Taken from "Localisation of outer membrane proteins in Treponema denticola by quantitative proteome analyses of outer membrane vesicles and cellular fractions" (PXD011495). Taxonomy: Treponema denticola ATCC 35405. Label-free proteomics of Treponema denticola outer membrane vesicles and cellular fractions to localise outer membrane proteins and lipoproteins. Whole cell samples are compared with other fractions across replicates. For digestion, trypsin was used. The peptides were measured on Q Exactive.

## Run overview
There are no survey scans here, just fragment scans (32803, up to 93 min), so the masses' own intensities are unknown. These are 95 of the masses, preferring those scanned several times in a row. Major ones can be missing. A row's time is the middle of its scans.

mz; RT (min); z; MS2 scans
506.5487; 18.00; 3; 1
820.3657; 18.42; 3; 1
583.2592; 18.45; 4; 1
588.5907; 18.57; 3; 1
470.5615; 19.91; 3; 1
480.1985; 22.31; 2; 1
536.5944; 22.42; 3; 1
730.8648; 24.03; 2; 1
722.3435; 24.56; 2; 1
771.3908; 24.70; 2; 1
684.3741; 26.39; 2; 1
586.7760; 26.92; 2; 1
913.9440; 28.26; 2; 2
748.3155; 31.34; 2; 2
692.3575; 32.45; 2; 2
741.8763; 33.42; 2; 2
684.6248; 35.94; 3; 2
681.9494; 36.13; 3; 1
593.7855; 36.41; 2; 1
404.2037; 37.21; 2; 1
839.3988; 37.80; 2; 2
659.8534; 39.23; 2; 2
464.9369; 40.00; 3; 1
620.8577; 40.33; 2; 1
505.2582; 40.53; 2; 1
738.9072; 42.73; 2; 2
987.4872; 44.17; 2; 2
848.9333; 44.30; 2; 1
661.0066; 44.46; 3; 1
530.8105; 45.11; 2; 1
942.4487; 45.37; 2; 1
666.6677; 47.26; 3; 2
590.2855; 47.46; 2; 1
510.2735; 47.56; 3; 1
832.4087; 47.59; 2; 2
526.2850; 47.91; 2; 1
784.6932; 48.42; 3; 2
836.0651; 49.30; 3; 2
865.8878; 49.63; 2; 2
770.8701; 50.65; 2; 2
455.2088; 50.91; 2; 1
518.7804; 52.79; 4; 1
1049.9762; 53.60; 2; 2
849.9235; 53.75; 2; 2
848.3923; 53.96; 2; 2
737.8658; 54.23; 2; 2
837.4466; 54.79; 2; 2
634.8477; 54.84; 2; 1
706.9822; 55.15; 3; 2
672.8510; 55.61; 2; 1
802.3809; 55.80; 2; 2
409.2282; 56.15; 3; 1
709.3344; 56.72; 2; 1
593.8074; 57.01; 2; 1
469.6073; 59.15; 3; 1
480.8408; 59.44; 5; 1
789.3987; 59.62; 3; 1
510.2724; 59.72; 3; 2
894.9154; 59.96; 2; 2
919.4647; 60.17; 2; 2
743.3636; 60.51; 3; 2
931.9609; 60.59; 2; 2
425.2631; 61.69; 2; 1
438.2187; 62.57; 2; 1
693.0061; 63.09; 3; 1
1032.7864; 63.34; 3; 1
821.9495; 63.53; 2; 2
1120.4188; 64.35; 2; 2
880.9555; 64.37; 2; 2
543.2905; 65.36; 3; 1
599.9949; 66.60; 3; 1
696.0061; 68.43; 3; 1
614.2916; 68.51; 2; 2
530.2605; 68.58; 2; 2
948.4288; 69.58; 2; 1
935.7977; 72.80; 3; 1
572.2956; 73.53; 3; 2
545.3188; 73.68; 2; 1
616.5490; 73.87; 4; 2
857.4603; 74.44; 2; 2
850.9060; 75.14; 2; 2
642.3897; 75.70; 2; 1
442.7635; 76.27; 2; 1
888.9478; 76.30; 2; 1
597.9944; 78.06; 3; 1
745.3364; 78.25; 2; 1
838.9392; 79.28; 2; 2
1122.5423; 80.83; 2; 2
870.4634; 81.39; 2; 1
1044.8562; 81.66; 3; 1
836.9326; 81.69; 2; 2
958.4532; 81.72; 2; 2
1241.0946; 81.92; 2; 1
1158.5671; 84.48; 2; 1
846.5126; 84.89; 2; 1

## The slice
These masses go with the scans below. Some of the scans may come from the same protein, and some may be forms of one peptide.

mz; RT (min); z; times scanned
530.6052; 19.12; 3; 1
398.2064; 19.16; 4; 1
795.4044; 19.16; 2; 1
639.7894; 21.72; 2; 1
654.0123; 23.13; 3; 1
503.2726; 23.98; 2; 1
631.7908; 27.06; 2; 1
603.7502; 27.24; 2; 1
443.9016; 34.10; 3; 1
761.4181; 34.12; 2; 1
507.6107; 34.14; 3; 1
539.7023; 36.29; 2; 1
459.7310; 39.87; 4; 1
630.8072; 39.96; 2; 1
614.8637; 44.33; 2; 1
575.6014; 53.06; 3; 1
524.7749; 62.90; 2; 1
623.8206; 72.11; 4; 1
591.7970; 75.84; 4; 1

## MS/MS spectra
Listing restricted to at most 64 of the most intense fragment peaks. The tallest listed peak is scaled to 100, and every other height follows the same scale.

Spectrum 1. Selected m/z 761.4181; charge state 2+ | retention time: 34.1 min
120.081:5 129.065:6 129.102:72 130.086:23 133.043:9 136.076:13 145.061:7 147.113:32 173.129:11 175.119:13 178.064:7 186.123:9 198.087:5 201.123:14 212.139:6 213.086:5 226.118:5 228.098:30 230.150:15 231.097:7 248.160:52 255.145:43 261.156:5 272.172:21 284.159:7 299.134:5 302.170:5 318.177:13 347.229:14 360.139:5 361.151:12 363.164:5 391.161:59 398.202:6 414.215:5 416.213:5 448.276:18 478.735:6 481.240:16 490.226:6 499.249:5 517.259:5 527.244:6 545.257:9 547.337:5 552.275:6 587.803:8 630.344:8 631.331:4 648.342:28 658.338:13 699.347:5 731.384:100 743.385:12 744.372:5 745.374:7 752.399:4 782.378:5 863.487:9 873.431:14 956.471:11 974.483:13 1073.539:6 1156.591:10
Annotated peaks: 147.113 -> y1+ +K, 248.160 -> y2+ +T, 347.229 -> y3+ +V, 448.276 -> y4+ +T, 547.337 -> y5+ +V, 863.487 -> y8+ +SQT, 186.123 -> b2+ +KG, 416.213 -> b4+ +TE, 545.257 -> b5+ +E, 658.338 -> b6+ +I, 745.374 -> b7+ +S, 873.431 -> b8+ +Q, 974.483 -> b9+ +T, 1073.539 -> b10+ +V, 587.803 -> b11++ +T, 129.102 -> y1-H2O+, 130.086 -> y1-NH3+, 230.150 -> y2-H2O+, 398.202 -> b4-H2O+, 527.244 -> b5-H2O+, 956.471 -> b9-H2O+, 478.735 -> b9-H2O++, 1156.591 -> b11-H2O+, 517.259 -> a5+, 630.344 -> a6+, 752.399 -> p-NH3++, 284.159 -> internal TVT-H2O, 302.170 -> internal TVT, 360.139 -> internal TEE
Proposed peptides:
1) KGTEEISQTVTVTK with an M+1 precursor (90%)
Protein: Efflux transporter, RND family, MFP subunit (TDE_2284, Q73KD4)

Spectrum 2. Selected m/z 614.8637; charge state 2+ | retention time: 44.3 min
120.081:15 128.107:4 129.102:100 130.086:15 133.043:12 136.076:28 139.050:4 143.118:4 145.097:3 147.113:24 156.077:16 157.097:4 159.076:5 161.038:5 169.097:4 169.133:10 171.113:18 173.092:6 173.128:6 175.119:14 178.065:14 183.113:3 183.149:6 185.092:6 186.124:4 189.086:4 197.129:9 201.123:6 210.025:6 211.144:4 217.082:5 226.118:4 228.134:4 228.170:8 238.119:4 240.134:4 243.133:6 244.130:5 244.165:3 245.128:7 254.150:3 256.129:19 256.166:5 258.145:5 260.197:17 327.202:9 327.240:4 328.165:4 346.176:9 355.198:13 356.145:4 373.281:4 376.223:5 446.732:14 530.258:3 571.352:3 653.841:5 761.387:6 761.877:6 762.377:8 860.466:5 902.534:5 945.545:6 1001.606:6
Annotated peaks: -
Proposed peptides: unassigned

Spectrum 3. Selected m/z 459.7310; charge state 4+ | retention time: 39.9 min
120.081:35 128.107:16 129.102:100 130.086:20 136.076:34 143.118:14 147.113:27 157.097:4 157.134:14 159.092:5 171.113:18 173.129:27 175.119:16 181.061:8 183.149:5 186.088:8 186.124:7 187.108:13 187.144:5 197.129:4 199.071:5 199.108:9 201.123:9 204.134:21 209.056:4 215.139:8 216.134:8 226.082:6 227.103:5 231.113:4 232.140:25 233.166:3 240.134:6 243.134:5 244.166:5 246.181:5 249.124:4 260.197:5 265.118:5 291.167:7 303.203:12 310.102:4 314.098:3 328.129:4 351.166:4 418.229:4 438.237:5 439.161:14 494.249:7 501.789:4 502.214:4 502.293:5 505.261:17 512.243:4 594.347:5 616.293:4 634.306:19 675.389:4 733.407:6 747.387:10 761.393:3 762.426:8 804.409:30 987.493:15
Annotated peaks: 147.113 -> y1+ +K, 246.181 -> y2+ +V, 761.393 -> y6+, 987.493 -> y8+ +PE, 494.249 -> y8++, 129.102 -> y1-H2O+, 130.086 -> y1-NH3+, 226.082 -> b2-H2O+, 120.081 -> imm. F, 136.076 -> imm. Y
Proposed peptides:
1) ENEFLSKPEYNTHVK with an M+1 precursor (80%)
Protein: Lipoprotein (TDE_0423, Q73QM0), if the peptide is right

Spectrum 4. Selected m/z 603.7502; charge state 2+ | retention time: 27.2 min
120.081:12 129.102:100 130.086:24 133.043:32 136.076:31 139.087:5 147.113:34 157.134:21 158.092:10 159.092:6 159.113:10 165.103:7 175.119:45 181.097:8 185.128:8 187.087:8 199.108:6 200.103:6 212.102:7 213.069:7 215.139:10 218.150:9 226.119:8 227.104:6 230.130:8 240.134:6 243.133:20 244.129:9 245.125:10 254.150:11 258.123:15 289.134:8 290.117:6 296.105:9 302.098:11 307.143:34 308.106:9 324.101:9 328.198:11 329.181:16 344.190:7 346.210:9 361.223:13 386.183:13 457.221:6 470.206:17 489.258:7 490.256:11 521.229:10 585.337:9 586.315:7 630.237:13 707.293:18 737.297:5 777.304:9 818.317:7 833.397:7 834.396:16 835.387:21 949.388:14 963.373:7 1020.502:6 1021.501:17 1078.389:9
Annotated peaks: 147.113 -> y1+ +K, 307.143 -> y2+ +C[+57.0215], 470.206 -> y3+ +Y, 630.237 -> y4+ +C[+57.0215], 777.304 -> y5+ +F, 963.373 -> y7+ +GE, 1078.389 -> y8+ +D, 244.129 -> b2+ +KD, 289.134 -> b5++ +GEF, 737.297 -> b6+ +C[+57.0215], 129.102 -> y1-H2O+, 130.086 -> y1-NH3+, 290.117 -> y2-NH3+, 226.119 -> b2-H2O+, 227.104 -> b2-NH3+, 302.098 -> internal DGE, 120.081 -> imm. F, 133.043 -> imm. C(cam), 136.076 -> imm. Y
Proposed peptides:
1) KDGEFC[+57.0215]YC[+57.0215]K (99%)
Protein: Lipoprotein (TDE_0423, Q73QM0)

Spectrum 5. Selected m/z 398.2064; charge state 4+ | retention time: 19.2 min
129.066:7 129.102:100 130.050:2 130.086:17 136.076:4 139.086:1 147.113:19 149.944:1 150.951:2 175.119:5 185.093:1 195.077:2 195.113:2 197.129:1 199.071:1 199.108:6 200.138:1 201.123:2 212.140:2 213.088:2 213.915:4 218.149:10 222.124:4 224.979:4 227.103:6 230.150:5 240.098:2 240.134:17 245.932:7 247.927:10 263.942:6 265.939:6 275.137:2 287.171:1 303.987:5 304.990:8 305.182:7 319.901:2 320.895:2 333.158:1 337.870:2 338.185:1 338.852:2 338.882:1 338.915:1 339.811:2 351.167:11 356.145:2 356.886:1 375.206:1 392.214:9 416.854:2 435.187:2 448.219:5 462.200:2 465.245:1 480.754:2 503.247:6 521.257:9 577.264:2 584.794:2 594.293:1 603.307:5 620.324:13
Annotated peaks: 147.113 -> y1+ +K, 218.149 -> y2+ +A, 305.182 -> y3+ +S, 392.214 -> y4+ +S, 521.257 -> y5+ +E, 620.324 -> y6+ +V, 129.102 -> y1-H2O+, 130.086 -> y1-NH3+, 200.138 -> y2-H2O+, 201.123 -> y2-NH3+, 287.171 -> y3-H2O+, 503.247 -> y5-H2O+, 480.754 -> y9-H2O++, 240.098 -> b2-H2O+, 185.093 -> b3-NH3++, 465.245 -> b4-H2O+, 594.293 -> b5-H2O+, 356.145 -> internal PEE
Proposed peptides:
1) EQKPEETKVESSAK (90%)
Protein: Lipoprotein (TDE_0423, Q73QM0)

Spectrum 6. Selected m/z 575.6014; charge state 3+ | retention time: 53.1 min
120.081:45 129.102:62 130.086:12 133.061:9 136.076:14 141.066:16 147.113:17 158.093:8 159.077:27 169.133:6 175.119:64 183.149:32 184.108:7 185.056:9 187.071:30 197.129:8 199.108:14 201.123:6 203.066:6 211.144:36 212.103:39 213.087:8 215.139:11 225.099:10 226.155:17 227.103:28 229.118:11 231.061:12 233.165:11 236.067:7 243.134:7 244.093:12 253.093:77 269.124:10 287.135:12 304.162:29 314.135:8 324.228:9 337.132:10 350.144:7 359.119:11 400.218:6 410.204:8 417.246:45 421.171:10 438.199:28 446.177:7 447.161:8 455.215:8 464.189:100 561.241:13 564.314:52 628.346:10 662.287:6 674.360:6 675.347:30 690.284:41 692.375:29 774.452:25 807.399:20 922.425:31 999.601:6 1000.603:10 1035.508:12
Annotated peaks: 175.119 -> y1+ +R, 304.162 -> y2+ +E, 417.246 -> y3+ +I, 564.314 -> y4+ +F, 692.375 -> y5+ +Q, 807.399 -> y6+ +D, 922.425 -> y7+ +D, 1035.508 -> y8+ +I, 253.093 -> b2+ +DH, 350.144 -> b3+ +P, 464.189 -> b4+ +N, 561.241 -> b5+ +P, 690.284 -> b6+ +E, 158.093 -> y1-NH3+, 287.135 -> y2-NH3+, 400.218 -> y3-NH3+, 674.360 -> y5-H2O+, 675.347 -> y5-NH3+, 446.177 -> b4-H2O+, 447.161 -> b4-NH3+, 337.132 -> b6-NH3++, 225.099 -> a2+, 662.287 -> a6+, 184.108 -> internal PN-CO, 199.108 -> internal PE-CO, 201.123 -> internal ID-CO, 203.066 -> internal DD-CO, 212.103 -> internal PN, 215.139 -> internal EI-CO, 227.103 -> internal PE, 229.118 -> internal ID, 231.061 -> internal DD, 243.134 -> internal EI, 244.093 -> internal DQ, 359.119 -> internal DDQ, 438.199 -> internal PNPE, 455.215 -> internal PEID, 120.081 -> imm. F
Proposed peptides:
1) DHPNPEIDDQFIER (99%)
Protein: Lipoprotein (TDE_0423, Q73QM0)

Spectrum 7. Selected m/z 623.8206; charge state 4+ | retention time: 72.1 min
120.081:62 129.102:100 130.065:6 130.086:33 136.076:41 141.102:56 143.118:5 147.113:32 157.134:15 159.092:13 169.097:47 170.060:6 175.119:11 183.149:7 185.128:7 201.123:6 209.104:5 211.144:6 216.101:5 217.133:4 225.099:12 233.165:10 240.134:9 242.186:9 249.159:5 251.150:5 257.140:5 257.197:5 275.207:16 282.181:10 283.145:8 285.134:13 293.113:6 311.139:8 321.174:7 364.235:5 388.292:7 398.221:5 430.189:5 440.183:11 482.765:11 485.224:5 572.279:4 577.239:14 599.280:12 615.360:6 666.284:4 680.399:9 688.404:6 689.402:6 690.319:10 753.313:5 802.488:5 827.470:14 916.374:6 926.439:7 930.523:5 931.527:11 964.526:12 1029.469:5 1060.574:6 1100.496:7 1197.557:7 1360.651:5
Annotated peaks: 147.113 -> y1+ +K, 275.207 -> y2+ +K, 388.292 -> y3+ +I, 680.399 -> y5+ +YE, 827.470 -> y6+ +F, 964.526 -> y7+ +H, 482.765 -> y7++, 169.097 -> b2+ +AP, 240.134 -> b3+ +A, 926.439 -> b9+, 129.102 -> y1-H2O+, 130.086 -> y1-NH3+, 257.197 -> y2-H2O+, 1060.574 -> y8-NH3+, 141.102 -> a2+, 157.134 -> internal AL-CO, 185.128 -> internal AL, 209.104 -> internal HA, 225.099 -> internal SH, 242.186 -> internal IK, 251.150 -> internal IH, 257.140 -> internal HF-CO, 282.181 -> internal PAL, 283.145 -> internal FY-CO, 285.134 -> internal HF, 293.113 -> internal YE, 311.139 -> internal FY, 398.221 -> internal FIH, 440.183 -> internal FYE, 577.239 -> internal HFYE, 120.081 -> imm. F, 136.076 -> imm. Y
Proposed peptides:
1) APALYSHADNLDFIHFYEIKK (90%)
Protein: Lipoprotein (TDE_0423, Q73QM0)

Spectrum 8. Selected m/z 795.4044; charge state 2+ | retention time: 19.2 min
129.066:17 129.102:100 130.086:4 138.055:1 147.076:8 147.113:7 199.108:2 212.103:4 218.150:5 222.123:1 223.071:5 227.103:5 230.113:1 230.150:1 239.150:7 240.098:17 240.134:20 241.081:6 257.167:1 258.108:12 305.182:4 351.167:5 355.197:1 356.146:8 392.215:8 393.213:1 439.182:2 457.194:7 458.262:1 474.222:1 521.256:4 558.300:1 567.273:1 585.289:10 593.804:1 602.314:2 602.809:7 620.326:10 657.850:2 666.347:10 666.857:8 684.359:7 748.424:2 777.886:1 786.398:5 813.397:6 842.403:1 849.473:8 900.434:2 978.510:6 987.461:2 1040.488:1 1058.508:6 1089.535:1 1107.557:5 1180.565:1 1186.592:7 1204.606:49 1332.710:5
The same neutral mass as scan 5, in a different charge state and at about the same time. Shared peaks include scan 5's y1+, y2+, y3+, y4+, y5+ and y6+.
Annotated peaks: 147.113 -> y1+ +K, 218.150 -> y2+ +A, 305.182 -> y3+ +S, 392.215 -> y4+ +S, 521.256 -> y5+ +E, 620.326 -> y6+ +V, 748.424 -> y7+ +K, 849.473 -> y8+ +T, 978.510 -> y9+ +E, 1107.557 -> y10+ +E, 1204.606 -> y11+ +P, 602.809 -> y11++, 1332.710 -> y12+ +K, 666.857 -> y12++, 258.108 -> b2+ +EQ, 842.403 -> b7+, 129.102 -> y1-H2O+, 130.086 -> y1-NH3+, 602.314 -> y6-H2O+, 1089.535 -> y10-H2O+, 1186.592 -> y11-H2O+, 593.804 -> y11-H2O++, 657.850 -> y12-H2O++, 240.098 -> b2-H2O+, 241.081 -> b2-NH3+, 230.113 -> a2+, 786.398 -> p-H2O++, 199.108 -> internal PE-CO, 227.103 -> internal PE, 230.150 -> internal TK, 355.197 -> internal KPE, 356.146 -> internal PEE, 457.194 -> internal PEET, 458.262 -> internal ETKV, 585.289 -> internal PEETK, 684.359 -> internal PEETKV
Proposed peptides:
1) EQKPEETKVESSAK (99%)
Protein: Lipoprotein (TDE_0423, Q73QM0)

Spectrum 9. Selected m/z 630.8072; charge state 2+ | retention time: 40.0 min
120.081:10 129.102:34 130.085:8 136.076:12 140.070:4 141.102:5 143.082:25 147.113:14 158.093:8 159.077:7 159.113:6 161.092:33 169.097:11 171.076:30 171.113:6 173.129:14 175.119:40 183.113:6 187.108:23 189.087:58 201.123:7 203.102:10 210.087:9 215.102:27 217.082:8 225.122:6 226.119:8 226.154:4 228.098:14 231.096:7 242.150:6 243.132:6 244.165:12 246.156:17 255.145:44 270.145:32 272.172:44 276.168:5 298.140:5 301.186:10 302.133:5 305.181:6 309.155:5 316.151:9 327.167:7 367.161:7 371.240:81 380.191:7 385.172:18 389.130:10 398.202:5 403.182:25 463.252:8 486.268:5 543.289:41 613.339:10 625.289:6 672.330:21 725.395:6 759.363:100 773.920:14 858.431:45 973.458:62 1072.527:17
Annotated peaks: 175.119 -> y1+ +R, 272.172 -> y2+ +P, 371.240 -> y3+ +V, 486.268 -> y4+ +D, 543.289 -> y5+ +G, 672.330 -> y6+ +E, 759.363 -> y7+ +S, 858.431 -> y8+ +V, 973.458 -> y9+ +D, 1072.527 -> y10+ +V, 189.087 -> b2+ +ST, 403.182 -> b4+ +VD, 158.093 -> y1-NH3+, 255.145 -> y2-NH3+, 171.076 -> b2-H2O+, 270.145 -> b3-H2O+, 385.172 -> b4-H2O+, 161.092 -> a2+, 159.113 -> internal VS-CO, 169.097 -> internal VS-H2O, 173.129 -> internal TV-CO, 183.113 -> internal TV-H2O, 187.108 -> internal VS, 201.123 -> internal TV, 215.102 -> internal VD, 217.082 -> internal SE, 298.140 -> internal TVD-H2O, 302.133 -> internal DVS, 316.151 -> internal TVD, 389.130 -> internal SEGD
Proposed peptides:
1) STVDVSEGDVPR (99%)
Protein: Efflux transporter, RND family, MFP subunit (TDE_2284, Q73KD4)

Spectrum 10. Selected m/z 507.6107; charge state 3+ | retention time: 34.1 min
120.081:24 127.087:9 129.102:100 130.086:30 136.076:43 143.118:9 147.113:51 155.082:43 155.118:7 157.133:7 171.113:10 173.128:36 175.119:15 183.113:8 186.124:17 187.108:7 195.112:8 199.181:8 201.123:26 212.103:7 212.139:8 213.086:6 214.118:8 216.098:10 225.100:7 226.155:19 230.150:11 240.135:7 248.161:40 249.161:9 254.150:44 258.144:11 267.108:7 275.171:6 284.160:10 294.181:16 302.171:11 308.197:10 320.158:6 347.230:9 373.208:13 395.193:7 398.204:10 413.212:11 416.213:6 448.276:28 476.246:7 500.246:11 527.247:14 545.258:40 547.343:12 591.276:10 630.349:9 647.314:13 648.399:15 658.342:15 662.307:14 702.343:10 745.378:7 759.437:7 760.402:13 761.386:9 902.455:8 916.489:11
Annotated peaks: 147.113 -> y1+ +K, 248.161 -> y2+ +T, 347.230 -> y3+ +V, 448.276 -> y4+ +T, 547.343 -> y5+ +V, 648.399 -> y6+ +T, 186.124 -> b2+ +KG, 416.213 -> b4+ +TE, 545.258 -> b5+ +E, 658.342 -> b6+ +I, 745.378 -> b7+ +S, 129.102 -> y1-H2O+, 130.086 -> y1-NH3+, 230.150 -> y2-H2O+, 398.204 -> b4-H2O+, 527.247 -> b5-H2O+, 630.349 -> a6+, 284.160 -> internal TVT-H2O, 302.171 -> internal TVT
Proposed peptides:
1) KGTEEISQTVTVTK (99%)
Protein: Efflux transporter, RND family, MFP subunit (TDE_2284, Q73KD4)

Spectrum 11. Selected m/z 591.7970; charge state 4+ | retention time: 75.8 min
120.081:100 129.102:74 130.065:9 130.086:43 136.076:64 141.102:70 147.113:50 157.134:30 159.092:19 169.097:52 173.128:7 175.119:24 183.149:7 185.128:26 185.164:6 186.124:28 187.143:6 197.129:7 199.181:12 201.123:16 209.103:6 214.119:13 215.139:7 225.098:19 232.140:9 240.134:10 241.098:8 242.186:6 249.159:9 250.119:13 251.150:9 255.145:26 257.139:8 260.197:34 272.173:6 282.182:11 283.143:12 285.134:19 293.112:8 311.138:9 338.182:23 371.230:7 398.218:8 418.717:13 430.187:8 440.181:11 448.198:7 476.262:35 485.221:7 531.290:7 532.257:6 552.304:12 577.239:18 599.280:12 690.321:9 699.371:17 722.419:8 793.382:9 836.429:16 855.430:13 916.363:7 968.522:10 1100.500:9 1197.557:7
Compared with scan 7, this peptide measures about 128.09 Da lighter. Recurring here: scan 7's b2+, b3+ and y1+. Moved by the same mass, divided by the ion's charge: scan 7's y3+ to 260.197 (y2+ here), y5+ to 552.304 (y4+ here), y6+ to 699.371 (y5+ here), y7+ to 836.429 (y6+ here), y7++ to 418.717 (y6++ here).
Annotated peaks: 147.113 -> y1+ +K, 260.197 -> y2+ +I, 552.304 -> y4+ +YE, 699.371 -> y5+ +F, 836.429 -> y6+ +H, 418.717 -> y6++, 169.097 -> b2+ +AP, 240.134 -> b3+ +A, 129.102 -> y1-H2O+, 130.086 -> y1-NH3+, 242.186 -> y2-H2O+, 371.230 -> y3-H2O+, 141.102 -> a2+, 157.134 -> internal AL-CO, 185.128 -> internal AL, 209.103 -> internal HA, 225.098 -> internal SH, 251.150 -> internal IH, 257.139 -> internal HF-CO, 282.182 -> internal PAL, 283.143 -> internal FY-CO, 285.134 -> internal HF, 293.112 -> internal YE, 311.138 -> internal FY, 398.218 -> internal FIH, 440.181 -> internal FYE, 448.198 -> internal HFY, 577.239 -> internal HFYE, 120.081 -> imm. F, 136.076 -> imm. Y
Proposed peptides:
1) APALYSHADNLDFIHFYEIK (90%)
Protein: Lipoprotein (TDE_0423, Q73QM0)

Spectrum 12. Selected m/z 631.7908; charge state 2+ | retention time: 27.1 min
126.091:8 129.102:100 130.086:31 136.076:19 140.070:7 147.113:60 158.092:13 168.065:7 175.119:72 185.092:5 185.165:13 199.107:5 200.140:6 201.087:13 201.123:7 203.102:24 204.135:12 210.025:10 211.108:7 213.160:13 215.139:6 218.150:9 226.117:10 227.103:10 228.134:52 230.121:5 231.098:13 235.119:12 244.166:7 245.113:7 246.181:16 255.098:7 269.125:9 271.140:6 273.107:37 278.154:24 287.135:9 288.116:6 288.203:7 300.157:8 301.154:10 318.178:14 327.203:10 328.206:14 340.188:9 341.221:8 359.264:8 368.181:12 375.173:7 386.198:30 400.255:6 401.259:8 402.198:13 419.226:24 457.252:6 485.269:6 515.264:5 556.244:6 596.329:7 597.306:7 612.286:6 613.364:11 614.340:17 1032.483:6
Annotated peaks: 147.113 -> y1+ +K, 278.154 -> y2+ +M, 556.244 -> y4+ +YD, 1032.483 -> y8+, 231.098 -> b2+ +TE, 288.116 -> b3+ +G, 129.102 -> y1-H2O+, 130.086 -> y1-NH3+, 375.173 -> y3-H2O+, 203.102 -> a2+, 136.076 -> imm. Y
Proposed peptides:
1) TEGYKQYDMK (99%)
Protein: Lipoprotein (TDE_0423, Q73QM0)

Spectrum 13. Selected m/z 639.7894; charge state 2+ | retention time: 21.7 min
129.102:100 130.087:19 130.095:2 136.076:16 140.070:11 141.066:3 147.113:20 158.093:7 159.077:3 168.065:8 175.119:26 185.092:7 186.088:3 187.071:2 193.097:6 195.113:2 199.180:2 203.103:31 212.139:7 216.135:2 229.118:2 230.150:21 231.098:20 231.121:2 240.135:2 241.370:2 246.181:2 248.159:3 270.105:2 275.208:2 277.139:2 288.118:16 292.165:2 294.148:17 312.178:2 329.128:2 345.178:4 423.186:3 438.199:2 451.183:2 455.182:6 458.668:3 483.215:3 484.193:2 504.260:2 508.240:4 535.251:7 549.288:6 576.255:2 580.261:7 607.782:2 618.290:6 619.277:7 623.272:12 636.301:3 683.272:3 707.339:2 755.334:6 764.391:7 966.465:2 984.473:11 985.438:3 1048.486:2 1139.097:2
Compared with scan 12, the neutral mass is about 16.00 Da heavier. Shared peaks include scan 12's b2+, b3+ and y1+. Moved by the same mass: that scan's y2+ to 294.148, y8+ to 1048.486.
Annotated peaks: 147.113 -> y1+ +K, 294.148 -> y2+ +M[+15.9949], 1048.486 -> y8+, 231.098 -> b2+ +TE, 288.118 -> b3+ +G, 451.183 -> b4+ +Y, 707.339 -> b6+ +KQ, 985.438 -> b8+ +YD, 129.102 -> y1-H2O+, 130.087 -> y1-NH3+, 230.150 -> y2-CH4SO+, 345.178 -> y3-CH4SO+, 508.240 -> y4-CH4SO+, 636.301 -> y5-CH4SO+, 683.272 -> y5-NH3+, 764.391 -> y6-CH4SO+, 580.261 -> y9-H2O++, 270.105 -> b3-H2O+, 203.103 -> a2+, 423.186 -> a4+, 535.251 -> internal KQYD, 136.076 -> imm. Y
Proposed peptides:
1) TEGYKQYDM[+15.9949]K (99%)
Protein: Lipoprotein (TDE_0423, Q73QM0)

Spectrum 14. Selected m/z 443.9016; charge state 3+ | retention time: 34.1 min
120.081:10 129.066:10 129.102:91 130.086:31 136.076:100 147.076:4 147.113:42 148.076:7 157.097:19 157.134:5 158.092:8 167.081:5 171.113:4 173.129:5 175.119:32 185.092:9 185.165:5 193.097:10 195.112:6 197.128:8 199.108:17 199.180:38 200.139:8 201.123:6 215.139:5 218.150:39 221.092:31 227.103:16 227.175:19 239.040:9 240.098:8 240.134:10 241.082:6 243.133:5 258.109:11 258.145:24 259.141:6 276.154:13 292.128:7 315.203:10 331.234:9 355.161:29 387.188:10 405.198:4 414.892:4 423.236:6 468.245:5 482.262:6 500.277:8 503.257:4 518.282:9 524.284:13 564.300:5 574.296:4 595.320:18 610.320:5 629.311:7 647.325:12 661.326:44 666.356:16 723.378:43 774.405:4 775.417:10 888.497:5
Annotated peaks: 147.113 -> y1+ +K, 276.154 -> y2+ +E, 405.198 -> y3+ +E, 518.282 -> y4+ +L, 647.325 -> y5+ +E, 775.417 -> y6+ +K, 888.497 -> y7+ +I, 414.892 -> y10+++ +PEQ, 185.092 -> b2+ +SP, 129.102 -> y1-H2O+, 130.086 -> y1-NH3+, 258.145 -> y2-H2O+, 387.188 -> y3-H2O+, 500.277 -> y4-H2O+, 629.311 -> y5-H2O+, 564.300 -> y9-H2O++, 167.081 -> b2-H2O+, 157.097 -> a2+, 355.161 -> internal PEQ, 468.245 -> internal PEQI
Proposed peptides:
1) SPEQIKELEEK (99%)
Protein: Lipoprotein (TDE_0423, Q73QM0)

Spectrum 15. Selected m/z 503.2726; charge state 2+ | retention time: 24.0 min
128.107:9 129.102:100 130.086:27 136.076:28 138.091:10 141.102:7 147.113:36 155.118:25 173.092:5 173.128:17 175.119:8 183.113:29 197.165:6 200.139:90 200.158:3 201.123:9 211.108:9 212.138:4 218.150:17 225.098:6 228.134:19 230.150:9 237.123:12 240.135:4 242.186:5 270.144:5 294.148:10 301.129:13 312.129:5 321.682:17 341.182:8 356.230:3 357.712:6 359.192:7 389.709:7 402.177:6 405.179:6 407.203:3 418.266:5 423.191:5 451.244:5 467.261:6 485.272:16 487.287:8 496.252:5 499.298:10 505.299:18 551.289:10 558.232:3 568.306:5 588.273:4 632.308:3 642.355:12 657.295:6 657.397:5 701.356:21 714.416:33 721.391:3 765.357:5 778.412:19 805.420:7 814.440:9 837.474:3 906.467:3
Annotated peaks: 147.113 -> y1+ +K, 218.150 -> y2+ +A, 418.266 -> y4+ +SI, 505.299 -> y5+ +S, 642.355 -> y6+ +H, 321.682 -> y6++, 805.420 -> y7+ +Y, 906.467 -> y8+ +T, 201.123 -> b2+ +VT, 588.273 -> b5+ +YHS, 129.102 -> y1-H2O+, 130.086 -> y1-NH3+, 200.139 -> y2-H2O+, 487.287 -> y5-H2O+, 183.113 -> b2-H2O+, 657.295 -> b6-H2O+, 173.128 -> a2+, 312.129 -> internal HSS, 359.192 -> internal SSIA, 402.177 -> internal TYH, 136.076 -> imm. Y
Proposed peptides:
1) VTYHSSIAK (99%)
Protein: Efflux transporter, RND family, MFP subunit (TDE_2284, Q73KD4)

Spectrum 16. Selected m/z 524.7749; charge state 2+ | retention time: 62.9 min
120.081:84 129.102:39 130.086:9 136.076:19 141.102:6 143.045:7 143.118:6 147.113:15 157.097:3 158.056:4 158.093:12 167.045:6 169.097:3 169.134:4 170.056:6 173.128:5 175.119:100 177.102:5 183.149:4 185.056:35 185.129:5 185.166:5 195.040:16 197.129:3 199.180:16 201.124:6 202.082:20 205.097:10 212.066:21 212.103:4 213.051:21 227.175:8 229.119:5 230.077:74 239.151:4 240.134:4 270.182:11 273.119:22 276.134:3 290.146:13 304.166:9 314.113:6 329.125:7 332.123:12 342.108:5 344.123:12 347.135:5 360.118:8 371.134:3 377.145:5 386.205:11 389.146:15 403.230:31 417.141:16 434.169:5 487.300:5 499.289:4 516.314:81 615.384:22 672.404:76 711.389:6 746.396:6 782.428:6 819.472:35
Annotated peaks: 175.119 -> y1+ +R, 290.146 -> y2+ +D, 403.230 -> y3+ +I, 516.314 -> y4+ +I, 615.384 -> y5+ +V, 672.404 -> y6+ +G, 819.472 -> y7+ +F, 230.077 -> b2+ +DN, 377.145 -> b3+ +F, 434.169 -> b4+ +G, 158.093 -> y1-NH3+, 273.119 -> y2-NH3+, 386.205 -> y3-NH3+, 499.289 -> y4-NH3+, 212.066 -> b2-H2O+, 213.051 -> b2-NH3+, 360.118 -> b3-NH3+, 417.141 -> b4-NH3+, 202.082 -> a2+, 129.102 -> internal GV-CO, 157.097 -> internal GV, 177.102 -> internal FG-CO, 199.180 -> internal II-CO, 201.124 -> internal ID-CO, 205.097 -> internal FG, 227.175 -> internal II, 229.119 -> internal ID, 270.182 -> internal GVI, 304.166 -> internal FGV, 120.081 -> imm. F
Proposed peptides:
1) DNFGVIIDR (99%)
Protein: Efflux transporter, RND family, MFP subunit (TDE_2284, Q73KD4)

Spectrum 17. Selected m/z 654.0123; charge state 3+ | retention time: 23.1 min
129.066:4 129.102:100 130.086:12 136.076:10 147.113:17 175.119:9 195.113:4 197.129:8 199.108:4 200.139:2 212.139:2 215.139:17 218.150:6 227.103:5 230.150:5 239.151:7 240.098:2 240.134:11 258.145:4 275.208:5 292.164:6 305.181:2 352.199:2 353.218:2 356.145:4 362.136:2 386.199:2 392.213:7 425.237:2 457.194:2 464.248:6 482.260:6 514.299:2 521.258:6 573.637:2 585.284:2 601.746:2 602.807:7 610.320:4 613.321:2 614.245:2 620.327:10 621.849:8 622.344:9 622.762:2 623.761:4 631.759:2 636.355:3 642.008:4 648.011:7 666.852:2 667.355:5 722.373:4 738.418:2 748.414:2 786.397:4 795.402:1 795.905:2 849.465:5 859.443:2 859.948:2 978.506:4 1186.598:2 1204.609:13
Relative to scan 5, the neutral mass is about 370.22 Da heavier. The peaks in common include scan 5's y1+, y2+, y3+, y4+, y5+ and y6+.
Annotated peaks: 147.113 -> y1+ +K, 218.150 -> y2+ +A, 305.181 -> y3+ +S, 392.213 -> y4+ +S, 521.258 -> y5+ +E, 620.327 -> y6+ +V, 748.414 -> y7+ +K, 849.465 -> y8+ +T, 425.237 -> y8++, 978.506 -> y9+ +E, 1204.609 -> y11+ +PE, 602.807 -> y11++, 666.852 -> y12++ +K, 795.402 -> y14++ +EQ, 859.443 -> y15++ +K, 129.102 -> y1-H2O+, 130.086 -> y1-NH3+, 200.139 -> y2-H2O+, 1186.598 -> y11-H2O+, 722.373 -> y13-NH3++, 786.397 -> y14-H2O++, 353.218 -> b3-H2O+, 482.260 -> b4-H2O+, 610.320 -> b5-H2O+, 738.418 -> b6-H2O+, 215.139 -> a2+, 648.011 -> p-H2O+++, 356.145 -> internal PEE, 386.199 -> internal KEQ, 457.194 -> internal PEET, 514.299 -> internal KEQK, 585.284 -> internal PEETK, 795.905 -> y14++ isotope, 859.948 -> y15++ isotope
Proposed peptides:
1) ELKEQKPEETKVESSAK (95%)
Protein: Lipoprotein (TDE_0423, Q73QM0)

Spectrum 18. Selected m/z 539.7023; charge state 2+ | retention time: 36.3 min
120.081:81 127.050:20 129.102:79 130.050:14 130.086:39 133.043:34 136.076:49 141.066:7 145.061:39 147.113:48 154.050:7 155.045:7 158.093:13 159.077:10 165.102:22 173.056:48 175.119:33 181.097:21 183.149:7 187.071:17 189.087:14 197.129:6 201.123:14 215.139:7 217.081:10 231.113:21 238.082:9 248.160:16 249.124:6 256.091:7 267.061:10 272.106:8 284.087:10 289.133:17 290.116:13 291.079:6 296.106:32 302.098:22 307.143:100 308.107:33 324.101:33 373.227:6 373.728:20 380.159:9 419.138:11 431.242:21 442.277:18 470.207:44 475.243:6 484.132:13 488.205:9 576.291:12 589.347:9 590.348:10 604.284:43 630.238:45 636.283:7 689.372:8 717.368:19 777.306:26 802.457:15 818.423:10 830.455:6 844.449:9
Against scan 4, this peptide measures about 128.10 Da lighter. Recurring here: scan 4's y1+, y2+, y3+, y4+ and y5+.
Annotated peaks: 147.113 -> y1+ +K, 307.143 -> y2+ +C[+57.0215], 470.207 -> y3+ +Y, 630.238 -> y4+ +C[+57.0215], 777.306 -> y5+ +F, 173.056 -> b2+ +DG, 302.098 -> b3+ +E, 129.102 -> y1-H2O+, 130.086 -> y1-NH3+, 289.133 -> y2-H2O+, 290.116 -> y2-NH3+, 155.045 -> b2-H2O+, 284.087 -> b3-H2O+, 145.061 -> a2+, 159.077 -> internal GE-CO, 187.071 -> internal GE, 296.106 -> internal C[+57.0215]Y-CO, 308.107 -> internal FC[+57.0215], 324.101 -> internal C[+57.0215]Y, 484.132 -> internal C[+57.0215]YC[+57.0215], 120.081 -> imm. F, 133.043 -> imm. C(cam), 136.076 -> imm. Y
Proposed peptides:
1) DGEFC[+57.0215]YC[+57.0215]K (99%)
Protein: Lipoprotein (TDE_0423, Q73QM0)

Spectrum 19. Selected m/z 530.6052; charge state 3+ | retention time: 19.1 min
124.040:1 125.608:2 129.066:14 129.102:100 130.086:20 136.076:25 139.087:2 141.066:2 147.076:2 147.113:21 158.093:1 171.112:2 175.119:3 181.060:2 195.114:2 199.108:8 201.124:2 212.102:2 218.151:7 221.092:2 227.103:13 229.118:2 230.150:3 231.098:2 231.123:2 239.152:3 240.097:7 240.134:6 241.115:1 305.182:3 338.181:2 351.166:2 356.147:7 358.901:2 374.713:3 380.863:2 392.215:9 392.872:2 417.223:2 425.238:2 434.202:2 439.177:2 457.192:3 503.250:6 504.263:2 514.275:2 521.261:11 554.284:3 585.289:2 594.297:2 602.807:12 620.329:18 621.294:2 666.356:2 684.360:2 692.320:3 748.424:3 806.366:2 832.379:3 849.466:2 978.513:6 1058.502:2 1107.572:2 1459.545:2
Same neutral mass as scan 8, in a different charge state and at about the same time. The peaks in common include scan 8's y4+, y5+, y6+, y7+, y8+, y9+, y10+ and y11++.
Annotated peaks: 147.113 -> y1+ +K, 218.151 -> y2+ +A, 305.182 -> y3+ +S, 392.215 -> y4+ +S, 521.261 -> y5+ +E, 620.329 -> y6+ +V, 748.424 -> y7+ +K, 374.713 -> y7++, 849.466 -> y8+ +T, 425.238 -> y8++, 978.513 -> y9+ +E, 1107.572 -> y10+ +E, 554.284 -> y10++, 602.807 -> y11++ +P, 129.102 -> y1-H2O+, 130.086 -> y1-NH3+, 201.124 -> y2-NH3+, 503.250 -> y5-H2O+, 240.097 -> b2-H2O+, 594.297 -> b5-H2O+, 356.147 -> internal PEE, 457.192 -> internal PEET, 585.289 -> internal PEETK, 684.360 -> internal PEETKV
Proposed peptides:
1) EQKPEETKVESSAK (99%)
Protein: Lipoprotein (TDE_0423, Q73QM0)

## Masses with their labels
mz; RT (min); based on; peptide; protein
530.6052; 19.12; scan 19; EQKPEETKVESSAK; Lipoprotein (Q73QM0)
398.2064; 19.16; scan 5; EQKPEETKVESSAK; Lipoprotein (Q73QM0)
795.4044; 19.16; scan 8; EQKPEETKVESSAK; Lipoprotein (Q73QM0)
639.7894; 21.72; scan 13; TEGYKQYDM[+15.9949]K; Lipoprotein (Q73QM0)
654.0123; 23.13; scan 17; ELKEQKPEETKVESSAK; Lipoprotein (Q73QM0)
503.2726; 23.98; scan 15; VTYHSSIAK; Efflux transporter, RND family, MFP subunit (Q73KD4)
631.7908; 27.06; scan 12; TEGYKQYDMK; Lipoprotein (Q73QM0)
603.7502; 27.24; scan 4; KDGEFC[+57.0215]YC[+57.0215]K; Lipoprotein (Q73QM0)
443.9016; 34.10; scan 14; SPEQIKELEEK; Lipoprotein (Q73QM0)
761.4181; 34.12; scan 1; KGTEEISQTVTVTK with an M+1 precursor; Efflux transporter, RND family, MFP subunit (Q73KD4)
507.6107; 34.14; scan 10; KGTEEISQTVTVTK; Efflux transporter, RND family, MFP subunit (Q73KD4)
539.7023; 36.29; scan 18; DGEFC[+57.0215]YC[+57.0215]K; Lipoprotein (Q73QM0)
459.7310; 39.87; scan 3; ENEFLSKPEYNTHVK with an M+1 precursor (uncertain); Lipoprotein (Q73QM0), if the peptide is right
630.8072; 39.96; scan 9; STVDVSEGDVPR; Efflux transporter, RND family, MFP subunit (Q73KD4)
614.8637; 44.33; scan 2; unknown; -
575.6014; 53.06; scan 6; DHPNPEIDDQFIER; Lipoprotein (Q73QM0)
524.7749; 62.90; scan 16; DNFGVIIDR; Efflux transporter, RND family, MFP subunit (Q73KD4)
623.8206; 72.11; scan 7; APALYSHADNLDFIHFYEIKK; Lipoprotein (Q73QM0)
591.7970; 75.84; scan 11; APALYSHADNLDFIHFYEIK; Lipoprotein (Q73QM0)

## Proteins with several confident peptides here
- Scans 1, 9, 10, 15 and 16: 4 peptides of Efflux transporter, RND family, MFP subunit (TDE_2284, Q73KD4). These scans cover residues 35-48, 167-175, 180-191 and 214-222 of its 323 residues.
- Scans 4, 5, 6, 7, 8, 11, 12, 13, 14, 17, 18 and 19: 9 peptides of Lipoprotein (TDE_0423, Q73QM0). These scans cover residues 24-40, 60-70, 113-141, 237-246 and 270-283 of its 421 residues. Scan 3 may belong here too.